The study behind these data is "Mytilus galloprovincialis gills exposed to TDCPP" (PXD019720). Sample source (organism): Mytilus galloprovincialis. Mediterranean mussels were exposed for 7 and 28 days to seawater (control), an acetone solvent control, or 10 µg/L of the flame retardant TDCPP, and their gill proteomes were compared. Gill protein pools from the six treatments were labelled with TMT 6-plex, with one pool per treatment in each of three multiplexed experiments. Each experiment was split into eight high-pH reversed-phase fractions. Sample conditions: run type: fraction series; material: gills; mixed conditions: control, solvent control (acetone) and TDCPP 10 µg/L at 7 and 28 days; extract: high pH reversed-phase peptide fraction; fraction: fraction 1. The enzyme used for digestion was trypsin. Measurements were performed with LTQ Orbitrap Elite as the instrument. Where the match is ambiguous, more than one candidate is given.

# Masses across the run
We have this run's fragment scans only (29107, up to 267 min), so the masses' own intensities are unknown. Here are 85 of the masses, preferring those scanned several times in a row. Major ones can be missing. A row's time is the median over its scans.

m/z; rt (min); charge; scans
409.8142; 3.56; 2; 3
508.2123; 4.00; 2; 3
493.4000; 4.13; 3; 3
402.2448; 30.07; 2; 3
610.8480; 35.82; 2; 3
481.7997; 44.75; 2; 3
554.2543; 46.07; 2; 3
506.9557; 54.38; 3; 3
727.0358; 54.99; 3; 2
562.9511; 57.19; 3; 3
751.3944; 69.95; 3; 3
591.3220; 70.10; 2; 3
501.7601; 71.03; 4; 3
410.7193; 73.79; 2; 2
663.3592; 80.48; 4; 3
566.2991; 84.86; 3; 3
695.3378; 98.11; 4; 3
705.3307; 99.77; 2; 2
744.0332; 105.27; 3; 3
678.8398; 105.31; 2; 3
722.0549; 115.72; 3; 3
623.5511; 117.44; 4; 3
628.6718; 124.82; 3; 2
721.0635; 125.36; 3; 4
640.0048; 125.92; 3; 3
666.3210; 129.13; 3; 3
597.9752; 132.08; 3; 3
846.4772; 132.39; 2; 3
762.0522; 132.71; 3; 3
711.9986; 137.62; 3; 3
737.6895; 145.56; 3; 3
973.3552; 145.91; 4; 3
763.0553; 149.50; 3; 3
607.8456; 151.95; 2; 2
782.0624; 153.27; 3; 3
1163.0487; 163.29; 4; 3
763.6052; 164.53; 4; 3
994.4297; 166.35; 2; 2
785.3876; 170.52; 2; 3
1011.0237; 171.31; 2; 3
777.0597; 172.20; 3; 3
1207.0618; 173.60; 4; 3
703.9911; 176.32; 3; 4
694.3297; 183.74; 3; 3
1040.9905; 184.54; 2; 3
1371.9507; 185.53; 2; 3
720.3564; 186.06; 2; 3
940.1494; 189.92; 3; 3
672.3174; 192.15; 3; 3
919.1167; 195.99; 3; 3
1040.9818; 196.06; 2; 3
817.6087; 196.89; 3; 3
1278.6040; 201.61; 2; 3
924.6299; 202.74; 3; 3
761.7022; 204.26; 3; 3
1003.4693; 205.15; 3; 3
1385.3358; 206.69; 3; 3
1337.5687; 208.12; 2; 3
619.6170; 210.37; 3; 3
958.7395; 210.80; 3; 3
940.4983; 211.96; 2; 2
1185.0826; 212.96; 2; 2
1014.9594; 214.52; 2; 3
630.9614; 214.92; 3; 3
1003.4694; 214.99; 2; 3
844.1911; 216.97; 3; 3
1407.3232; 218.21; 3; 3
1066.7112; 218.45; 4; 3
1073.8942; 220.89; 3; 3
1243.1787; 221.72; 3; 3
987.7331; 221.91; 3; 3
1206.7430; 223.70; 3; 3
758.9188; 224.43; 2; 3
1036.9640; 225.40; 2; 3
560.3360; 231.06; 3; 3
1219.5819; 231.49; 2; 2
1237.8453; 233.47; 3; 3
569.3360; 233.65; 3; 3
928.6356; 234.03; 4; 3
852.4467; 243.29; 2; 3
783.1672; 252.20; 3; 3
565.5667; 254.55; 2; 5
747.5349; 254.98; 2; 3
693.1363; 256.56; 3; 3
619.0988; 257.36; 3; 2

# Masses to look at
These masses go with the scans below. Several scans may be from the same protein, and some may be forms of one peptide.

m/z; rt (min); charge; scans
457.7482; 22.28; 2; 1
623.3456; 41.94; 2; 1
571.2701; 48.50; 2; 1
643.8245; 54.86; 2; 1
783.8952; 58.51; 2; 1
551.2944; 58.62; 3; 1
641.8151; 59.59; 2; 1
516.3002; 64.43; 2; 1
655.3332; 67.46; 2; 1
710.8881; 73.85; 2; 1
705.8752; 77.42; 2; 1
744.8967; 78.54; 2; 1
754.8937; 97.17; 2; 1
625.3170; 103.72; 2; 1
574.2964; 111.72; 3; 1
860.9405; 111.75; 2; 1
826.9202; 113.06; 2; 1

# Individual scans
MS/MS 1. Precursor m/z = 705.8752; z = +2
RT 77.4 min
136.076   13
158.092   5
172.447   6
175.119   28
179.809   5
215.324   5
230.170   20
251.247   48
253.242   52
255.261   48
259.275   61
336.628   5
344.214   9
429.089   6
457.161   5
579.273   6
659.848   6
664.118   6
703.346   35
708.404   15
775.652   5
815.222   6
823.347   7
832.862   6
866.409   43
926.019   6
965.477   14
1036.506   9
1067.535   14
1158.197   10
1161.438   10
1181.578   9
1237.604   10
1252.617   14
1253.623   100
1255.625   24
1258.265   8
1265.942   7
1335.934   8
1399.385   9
What it could be: {"[TMT6plex]-NTEEYVATVR": 0.99}
Fragment annotation:
* 175.119 = y1
* 708.404 = y6
* 1067.535 = y9
* 344.214 = b1
* 703.346 = b4
* 866.409 = b5
* 965.477 = b6
* 1036.506 = b7
* 158.092 = y1-NH3
* 136.076 = Imm-Y
* 230.170 = tag ion

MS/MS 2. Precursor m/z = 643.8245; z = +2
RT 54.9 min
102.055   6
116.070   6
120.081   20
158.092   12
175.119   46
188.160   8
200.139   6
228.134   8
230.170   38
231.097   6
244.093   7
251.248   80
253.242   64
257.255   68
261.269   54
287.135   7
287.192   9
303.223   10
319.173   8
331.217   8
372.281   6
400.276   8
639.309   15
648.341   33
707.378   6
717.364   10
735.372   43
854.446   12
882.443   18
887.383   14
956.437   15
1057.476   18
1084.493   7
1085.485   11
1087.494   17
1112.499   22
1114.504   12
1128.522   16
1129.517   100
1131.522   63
What it could be: {"[TMT6plex]-TTSESFTER": 0.99}
Fragment annotation:
* 175.119 = y1
* 639.309 = y5
* 956.437 = y8
* 331.217 = b1
* 648.341 = b4
* 735.372 = b5
* 882.443 = b6
* 158.092 = y1-NH3
* 287.135 = y2-NH3
* 717.364 = b5-H2O
* 303.223 = a1
* 707.378 = a5
* 854.446 = a6
* 102.055 = Imm-E
* 120.081 = Imm-F
* 230.170 = tag ion

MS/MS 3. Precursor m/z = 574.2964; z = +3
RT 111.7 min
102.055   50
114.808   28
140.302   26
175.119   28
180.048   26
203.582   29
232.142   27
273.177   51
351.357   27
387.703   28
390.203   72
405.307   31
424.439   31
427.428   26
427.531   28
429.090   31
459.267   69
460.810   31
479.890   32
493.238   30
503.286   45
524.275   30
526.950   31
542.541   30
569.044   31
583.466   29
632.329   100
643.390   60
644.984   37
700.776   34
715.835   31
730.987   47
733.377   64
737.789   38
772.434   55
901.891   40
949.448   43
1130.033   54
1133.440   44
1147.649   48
What it could be: {"[TMT6plex]-C[Carbamidomethyl]IETSEEAINIGR": 0.99}
Fragment annotation:
* 175.119 = y1
* 232.142 = y2
* 459.267 = y4
* 643.390 = y6
* 772.434 = y7
* 390.203 = b1
* 503.286 = b2
* 632.329 = b3
* 733.377 = b4
* 949.448 = b6
* 102.055 = Imm-E

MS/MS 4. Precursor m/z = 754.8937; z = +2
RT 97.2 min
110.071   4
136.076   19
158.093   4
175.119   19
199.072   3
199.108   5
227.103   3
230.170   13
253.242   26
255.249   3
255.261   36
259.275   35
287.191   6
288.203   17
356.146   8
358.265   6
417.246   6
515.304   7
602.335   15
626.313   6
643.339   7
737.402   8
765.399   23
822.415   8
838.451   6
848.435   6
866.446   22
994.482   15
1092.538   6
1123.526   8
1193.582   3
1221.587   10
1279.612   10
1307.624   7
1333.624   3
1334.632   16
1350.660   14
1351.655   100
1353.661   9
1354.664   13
What it could be: {"[TMT6plex]-GVESYTPEEIR": 0.99}
Fragment annotation:
* 175.119 = y1
* 288.203 = y2
* 417.246 = y3
* 643.339 = y5
* 994.482 = y8
* 1123.526 = y9
* 287.191 = b1
* 515.304 = b3
* 602.335 = b4
* 765.399 = b5
* 866.446 = b6
* 1092.538 = b8
* 1221.587 = b9
* 158.093 = y1-NH3
* 626.313 = y5-NH3
* 848.435 = b6-H2O
* 358.265 = a2
* 737.402 = a5
* 838.451 = a6
* 1193.582 = a9
* 356.146 = internal PEE
* 136.076 = Imm-Y
* 230.170 = tag ion

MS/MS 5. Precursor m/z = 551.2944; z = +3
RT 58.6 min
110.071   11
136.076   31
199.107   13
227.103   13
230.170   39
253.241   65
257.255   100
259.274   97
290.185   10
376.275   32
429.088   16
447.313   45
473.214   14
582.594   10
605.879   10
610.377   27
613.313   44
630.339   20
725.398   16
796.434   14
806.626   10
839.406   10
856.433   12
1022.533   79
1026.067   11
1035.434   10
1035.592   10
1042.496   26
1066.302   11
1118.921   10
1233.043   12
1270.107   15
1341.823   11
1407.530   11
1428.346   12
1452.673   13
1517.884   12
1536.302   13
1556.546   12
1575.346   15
What it could be: {"[TMT6plex]-REDPEADYAK[TMT6plex]": 0.99}
Fragment annotation:
* 376.275 = y1
* 447.313 = y2
* 610.377 = y3
* 725.398 = y4
* 796.434 = y5
* 1022.533 = y7
* 630.339 = b3
* 856.433 = b5
* 1042.496 = b7
* 613.313 = b3-NH3
* 839.406 = b5-NH3
* 136.076 = Imm-Y
* 230.170 = tag ion

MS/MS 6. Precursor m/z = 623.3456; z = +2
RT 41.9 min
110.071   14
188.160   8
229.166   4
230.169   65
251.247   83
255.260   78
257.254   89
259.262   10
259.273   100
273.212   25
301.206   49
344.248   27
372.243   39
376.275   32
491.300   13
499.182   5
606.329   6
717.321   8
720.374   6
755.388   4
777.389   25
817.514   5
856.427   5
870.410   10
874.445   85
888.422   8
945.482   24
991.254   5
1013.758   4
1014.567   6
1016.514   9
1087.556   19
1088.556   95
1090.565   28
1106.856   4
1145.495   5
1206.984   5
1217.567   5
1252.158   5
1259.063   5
What it could be: {"[TMT6plex]-AAPGGGDDK[TMT6plex]": 0.99}
Fragment annotation:
* 376.275 = y1
* 491.300 = y2
* 606.329 = y3
* 720.374 = y5
* 777.389 = y6
* 874.445 = y7
* 945.482 = y8
* 301.206 = b1
* 372.243 = b2
* 755.388 = b7
* 870.410 = b8
* 856.427 = y7-H2O
* 273.212 = a1
* 344.248 = a2
* 230.169 = tag ion

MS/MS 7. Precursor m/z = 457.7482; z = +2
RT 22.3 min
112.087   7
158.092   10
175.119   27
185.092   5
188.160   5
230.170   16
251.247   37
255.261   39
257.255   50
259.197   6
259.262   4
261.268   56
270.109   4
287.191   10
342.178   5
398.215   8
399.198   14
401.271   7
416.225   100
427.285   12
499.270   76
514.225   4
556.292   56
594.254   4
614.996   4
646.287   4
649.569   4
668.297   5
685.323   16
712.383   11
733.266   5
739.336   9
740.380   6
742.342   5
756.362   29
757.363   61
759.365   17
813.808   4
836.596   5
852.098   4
What it could be: {"[TMT6plex]-GPDGPSR": 0.75}
Fragment annotation:
* 175.119 = y1
* 416.225 = y4
* 287.191 = b1
* 499.270 = b3
* 556.292 = b4
* 740.380 = b6
* 158.092 = y1-NH3
* 342.178 = y3-NH3
* 398.215 = y4-H2O
* 399.198 = y4-NH3
* 514.225 = y5-NH3
* 259.197 = a1
* 712.383 = a6
* 185.092 = internal PS
* 270.109 = internal PDG
* 112.087 = Imm-R-NH3
* 230.170 = tag ion

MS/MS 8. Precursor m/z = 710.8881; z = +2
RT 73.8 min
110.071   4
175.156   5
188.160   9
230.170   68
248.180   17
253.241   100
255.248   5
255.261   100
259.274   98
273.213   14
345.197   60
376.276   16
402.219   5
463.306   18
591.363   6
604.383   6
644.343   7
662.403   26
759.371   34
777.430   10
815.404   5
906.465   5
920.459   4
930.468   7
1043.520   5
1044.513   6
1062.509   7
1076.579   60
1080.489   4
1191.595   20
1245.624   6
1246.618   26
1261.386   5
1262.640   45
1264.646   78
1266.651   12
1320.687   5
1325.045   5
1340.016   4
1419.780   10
What it could be: {"[TMT6plex]-N[Deamidated]GLEDAQSK[TMT6plex]": 0.99}
Fragment annotation:
* 376.276 = y1
* 463.306 = y2
* 591.363 = y3
* 662.403 = y4
* 777.430 = y5
* 906.465 = y6
* 1076.579 = y8
* 345.197 = b1
* 402.219 = b2
* 644.343 = b4
* 759.371 = b5
* 230.170 = tag ion

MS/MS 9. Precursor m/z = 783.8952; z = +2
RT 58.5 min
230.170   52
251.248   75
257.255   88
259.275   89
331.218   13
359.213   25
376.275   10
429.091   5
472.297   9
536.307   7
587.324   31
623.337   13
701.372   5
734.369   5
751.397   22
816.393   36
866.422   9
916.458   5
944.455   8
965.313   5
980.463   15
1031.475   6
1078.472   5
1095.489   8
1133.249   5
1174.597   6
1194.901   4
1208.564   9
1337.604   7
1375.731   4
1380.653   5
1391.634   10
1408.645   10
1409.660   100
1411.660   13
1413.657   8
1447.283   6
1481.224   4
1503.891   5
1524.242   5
What it could be: {"[TMT6plex]-EIDNDQSC[Carbamidomethyl]K[TMT6plex]": 0.99}
Fragment annotation:
* 376.275 = y1
* 536.307 = y2
* 623.337 = y3
* 751.397 = y4
* 866.422 = y5
* 980.463 = y6
* 1095.489 = y7
* 1208.564 = y8
* 359.213 = b1
* 472.297 = b2
* 587.324 = b3
* 701.372 = b4
* 816.393 = b5
* 944.455 = b6
* 1031.475 = b7
* 734.369 = y4-NH3
* 1078.472 = y7-NH3
* 331.218 = a1
* 916.458 = a6
* 230.170 = tag ion

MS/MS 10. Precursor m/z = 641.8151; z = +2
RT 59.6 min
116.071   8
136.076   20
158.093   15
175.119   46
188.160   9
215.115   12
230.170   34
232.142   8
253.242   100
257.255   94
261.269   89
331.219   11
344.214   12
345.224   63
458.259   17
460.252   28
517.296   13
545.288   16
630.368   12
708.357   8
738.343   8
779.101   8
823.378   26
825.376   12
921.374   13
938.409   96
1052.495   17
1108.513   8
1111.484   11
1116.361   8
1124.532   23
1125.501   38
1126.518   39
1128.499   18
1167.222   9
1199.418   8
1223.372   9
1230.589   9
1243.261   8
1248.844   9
What it could be: {"[TMT6plex]-NNSYDDIGR": 0.99}
Fragment annotation:
* 175.119 = y1
* 232.142 = y2
* 345.224 = y3
* 460.252 = y4
* 738.343 = y6
* 825.376 = y7
* 344.214 = b1
* 458.259 = b2
* 545.288 = b3
* 708.357 = b4
* 823.378 = b5
* 938.409 = b6
* 1108.513 = b8
* 158.093 = y1-NH3
* 215.115 = y2-NH3
* 921.374 = b6-NH3
* 517.296 = a3
* 136.076 = Imm-Y
* 230.170 = tag ion

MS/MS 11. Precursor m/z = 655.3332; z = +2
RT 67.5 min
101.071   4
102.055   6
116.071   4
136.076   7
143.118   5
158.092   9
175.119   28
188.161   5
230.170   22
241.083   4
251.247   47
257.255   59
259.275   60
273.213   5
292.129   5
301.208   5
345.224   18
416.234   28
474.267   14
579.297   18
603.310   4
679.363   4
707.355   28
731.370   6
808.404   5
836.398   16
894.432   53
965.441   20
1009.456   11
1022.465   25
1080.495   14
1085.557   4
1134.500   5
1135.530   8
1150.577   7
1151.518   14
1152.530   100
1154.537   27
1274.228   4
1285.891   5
What it could be: {"[TMT6plex]-ADYQEEGLR": 0.99}
Fragment annotation:
* 175.119 = y1
* 345.224 = y3
* 474.267 = y4
* 603.310 = y5
* 731.370 = y6
* 894.432 = y7
* 1009.456 = y8
* 301.208 = b1
* 416.234 = b2
* 579.297 = b3
* 707.355 = b4
* 836.398 = b5
* 965.441 = b6
* 1022.465 = b7
* 158.092 = y1-NH3
* 273.213 = a1
* 679.363 = a4
* 808.404 = a5
* 292.129 = internal YQ
* 101.071 = Imm-Q
* 102.055 = Imm-E
* 136.076 = Imm-Y
* 230.170 = tag ion

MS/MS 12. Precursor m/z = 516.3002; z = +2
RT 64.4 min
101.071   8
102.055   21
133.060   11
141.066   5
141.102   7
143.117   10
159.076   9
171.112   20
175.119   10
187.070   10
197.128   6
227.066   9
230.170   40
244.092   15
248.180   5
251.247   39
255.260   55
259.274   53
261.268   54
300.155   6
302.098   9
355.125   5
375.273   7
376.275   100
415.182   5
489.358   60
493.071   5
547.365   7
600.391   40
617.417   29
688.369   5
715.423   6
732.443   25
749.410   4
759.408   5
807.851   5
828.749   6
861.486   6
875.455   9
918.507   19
What it could be: {"LGEDQLK[TMT6plex]": 0.99}
Fragment annotation:
* 376.275 = y1
* 489.358 = y2
* 617.417 = y3
* 732.443 = y4
* 861.486 = y5
* 918.507 = y6
* 171.112 = b2
* 300.155 = b3
* 415.182 = b4
* 600.391 = y3-NH3
* 715.423 = y4-NH3
* 143.117 = a2
* 159.076 = internal GE-CO
* 187.070 = internal GE
* 244.092 = internal DQ
* 302.098 = internal GED
* 101.071 = Imm-Q
* 102.055 = Imm-E
* 230.170 = tag ion

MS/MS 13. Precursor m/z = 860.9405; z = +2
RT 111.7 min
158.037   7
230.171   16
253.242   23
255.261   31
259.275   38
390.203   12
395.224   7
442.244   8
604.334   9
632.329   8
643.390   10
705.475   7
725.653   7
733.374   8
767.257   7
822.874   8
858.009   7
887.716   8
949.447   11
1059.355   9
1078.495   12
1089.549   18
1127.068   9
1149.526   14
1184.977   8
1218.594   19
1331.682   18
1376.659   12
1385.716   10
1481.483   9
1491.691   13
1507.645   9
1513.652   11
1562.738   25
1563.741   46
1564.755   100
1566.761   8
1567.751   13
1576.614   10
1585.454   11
Same neutral mass as scan 3, at another charge and at about the same time. The peaks in common include scan 3's b1, b3, b4, b6 and y6.
What it could be: {"[TMT6plex]-C[Carbamidomethyl]IETSEEAINIGR": 0.99}
Fragment annotation:
* 643.390 = y6
* 1089.549 = y10
* 1218.594 = y11
* 1331.682 = y12
* 390.203 = b1
* 632.329 = b3
* 733.374 = b4
* 949.447 = b6
* 1078.495 = b7
* 1149.526 = b8
* 1376.659 = b10
* 442.244 = y4-NH3
* 604.334 = a3
* 230.171 = tag ion

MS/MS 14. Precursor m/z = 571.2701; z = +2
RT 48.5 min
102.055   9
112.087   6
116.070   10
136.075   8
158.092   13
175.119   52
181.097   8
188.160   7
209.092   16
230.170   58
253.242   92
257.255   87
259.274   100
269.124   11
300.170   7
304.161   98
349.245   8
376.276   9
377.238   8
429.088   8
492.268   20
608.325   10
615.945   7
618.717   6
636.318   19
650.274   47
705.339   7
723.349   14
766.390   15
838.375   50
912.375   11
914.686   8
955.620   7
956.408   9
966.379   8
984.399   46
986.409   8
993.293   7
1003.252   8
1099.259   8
What it could be: {"[TMT6plex]-FDGSSDER": 0.90}
Fragment annotation:
* 175.119 = y1
* 304.161 = y2
* 650.274 = y6
* 377.238 = b1
* 492.268 = b2
* 636.318 = b4
* 723.349 = b5
* 838.375 = b6
* 158.092 = y1-NH3
* 705.339 = b5-H2O
* 349.245 = a1
* 608.325 = a4
* 102.055 = Imm-E
* 112.087 = Imm-R-NH3
* 230.170 = tag ion

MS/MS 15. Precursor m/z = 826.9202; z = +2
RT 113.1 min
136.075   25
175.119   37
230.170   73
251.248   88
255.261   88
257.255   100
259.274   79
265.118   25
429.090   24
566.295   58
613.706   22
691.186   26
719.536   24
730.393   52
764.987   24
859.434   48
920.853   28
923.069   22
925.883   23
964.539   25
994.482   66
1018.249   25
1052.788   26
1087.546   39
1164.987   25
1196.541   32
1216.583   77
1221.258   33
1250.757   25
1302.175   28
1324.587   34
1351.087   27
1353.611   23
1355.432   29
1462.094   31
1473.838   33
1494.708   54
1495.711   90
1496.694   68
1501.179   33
What it could be: {"[TMT6plex]-VQSDAEIDEYVR": 0.99}
Fragment annotation:
* 175.119 = y1
* 566.295 = y4
* 994.482 = y8
* 1196.541 = y10
* 1324.587 = y11
* 730.393 = b5
* 859.434 = b6
* 1087.546 = b8
* 1216.583 = b9
* 136.075 = Imm-Y
* 230.170 = tag ion

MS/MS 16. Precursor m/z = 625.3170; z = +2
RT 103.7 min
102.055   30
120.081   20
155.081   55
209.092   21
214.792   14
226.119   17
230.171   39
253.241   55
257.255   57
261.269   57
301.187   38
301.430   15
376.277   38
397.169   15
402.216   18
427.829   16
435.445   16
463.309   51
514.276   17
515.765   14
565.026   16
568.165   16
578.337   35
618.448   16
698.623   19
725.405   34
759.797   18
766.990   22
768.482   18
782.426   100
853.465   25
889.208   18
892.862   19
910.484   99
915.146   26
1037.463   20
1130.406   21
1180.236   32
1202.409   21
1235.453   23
What it could be: {"[Acetyl]-AEPGAGFDSK[TMT6plex]": 0.99}
Fragment annotation:
* 376.277 = y1
* 463.309 = y2
* 578.337 = y3
* 725.405 = y4
* 782.426 = y5
* 853.465 = y6
* 910.484 = y7
* 397.169 = b4
* 226.119 = internal PGA
* 102.055 = Imm-E
* 120.081 = Imm-F
* 230.171 = tag ion

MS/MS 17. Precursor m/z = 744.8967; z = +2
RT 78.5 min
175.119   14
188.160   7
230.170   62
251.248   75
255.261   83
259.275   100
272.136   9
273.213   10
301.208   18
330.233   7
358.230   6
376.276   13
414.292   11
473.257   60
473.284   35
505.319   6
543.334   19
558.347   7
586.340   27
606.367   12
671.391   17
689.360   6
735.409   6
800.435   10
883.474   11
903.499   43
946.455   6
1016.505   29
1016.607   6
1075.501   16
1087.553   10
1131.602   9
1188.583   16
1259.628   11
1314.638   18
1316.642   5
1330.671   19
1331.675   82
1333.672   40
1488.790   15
What it could be: {"[TMT6plex]-AIEQETDAINR": 0.99}
Fragment annotation:
* 175.119 = y1
* 473.284 = y4
* 689.360 = y6
* 946.455 = y8
* 1075.501 = y9
* 1188.583 = y10
* 301.208 = b1
* 414.292 = b2
* 543.334 = b3
* 671.391 = b4
* 800.435 = b5
* 1016.505 = b7
* 1087.553 = b8
* 272.136 = y2-NH3
* 883.474 = b6-H2O
* 273.213 = a1
* 1488.790 = parent
* 230.170 = tag ion
Likely also present: [TMT6plex]-QDLPAETEK[TMT6plex], charge 2, m/z 744.92; its peaks: y1 376.276, b2 473.257, y2 505.319, b3 586.340, y3 606.367, y4 735.409, y6 903.499, y8 1131.602

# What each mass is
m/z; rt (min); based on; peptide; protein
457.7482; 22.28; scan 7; [TMT6plex]-GPDGPSR (uncertain); Small subunit ribosomal protein S10e (A0A8B6F519), if the peptide is right
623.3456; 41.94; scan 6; [TMT6plex]-AAPGGGDDK[TMT6plex]; Small subunit ribosomal protein S10e (A0A8B6F519)
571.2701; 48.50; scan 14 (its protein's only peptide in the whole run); [TMT6plex]-FDGSSDER; Ig-like domain-containing protein (A0A8B6GQQ8) (rests on one peptide)
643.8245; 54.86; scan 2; [TMT6plex]-TTSESFTER; Uncharacterized protein (A0A8B6C6B4)
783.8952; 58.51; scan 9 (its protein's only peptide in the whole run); [TMT6plex]-EIDNDQSC[Carbamidomethyl]K[TMT6plex]; Mitochondrial import receptor subunit TOM70 (A0A8B6EBS0) (rests on one peptide)
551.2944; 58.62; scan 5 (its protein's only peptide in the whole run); [TMT6plex]-REDPEADYAK[TMT6plex]; Acyl-CoA synthetase short-chain family member 3, mitochondrial (A0A8B6E318) (rests on one peptide)
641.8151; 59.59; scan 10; [TMT6plex]-NNSYDDIGR; Uncharacterized protein (A0A8B6C6B4)
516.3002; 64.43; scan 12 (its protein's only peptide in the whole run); LGEDQLK[TMT6plex]; Programmed cell death protein 5 (A0A8B6E3F1) (rests on one peptide)
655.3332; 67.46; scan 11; [TMT6plex]-ADYQEEGLR; Actin-related protein 2 (A0A8B6EGI0)
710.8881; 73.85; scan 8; [TMT6plex]-N[Deamidated]GLEDAQSK[TMT6plex]; Stress-induced-phosphoprotein 1 (A0A8B6HJH3)
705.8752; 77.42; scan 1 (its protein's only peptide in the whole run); [TMT6plex]-NTEEYVATVR; Glutathione S-transferase alpha (J7IAK1) (rests on one peptide)
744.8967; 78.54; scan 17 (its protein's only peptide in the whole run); [TMT6plex]-AIEQETDAINR; Nesprin-1 (A0A8B6GHV0) (rests on one peptide)
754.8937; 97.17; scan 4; [TMT6plex]-GVESYTPEEIR; Uncharacterized protein (A0A8B6HMV5)
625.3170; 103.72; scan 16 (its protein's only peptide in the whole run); [Acetyl]-AEPGAGFDSK[TMT6plex]; Tumor necrosis factor alpha-induced protein 8-like protein (A0A8B6EHT2) (rests on one peptide)
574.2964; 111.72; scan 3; [TMT6plex]-C[Carbamidomethyl]IETSEEAINIGR; Stress-induced-phosphoprotein 1 (A0A8B6HJH3)
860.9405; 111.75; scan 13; [TMT6plex]-C[Carbamidomethyl]IETSEEAINIGR; Stress-induced-phosphoprotein 1 (A0A8B6HJH3)
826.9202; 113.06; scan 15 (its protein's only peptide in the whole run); [TMT6plex]-VQSDAEIDEYVR; Choline dehydrogenase (A0A8B6FLW8) (rests on one peptide)

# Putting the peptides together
- Scans 2 and 10: 2 peptides of Uncharacterized protein (MGAL_10B080878, A0A8B6C6B4). These scans cover residues 304-312 and 331-339 of its 624 residues.
- Scans 3, 8 and 13: 2 peptides of Stress-induced-phosphoprotein 1 (MGAL_10B006565, A0A8B6HJH3). These scans cover residues 115-123 and 295-307 of its 557 residues.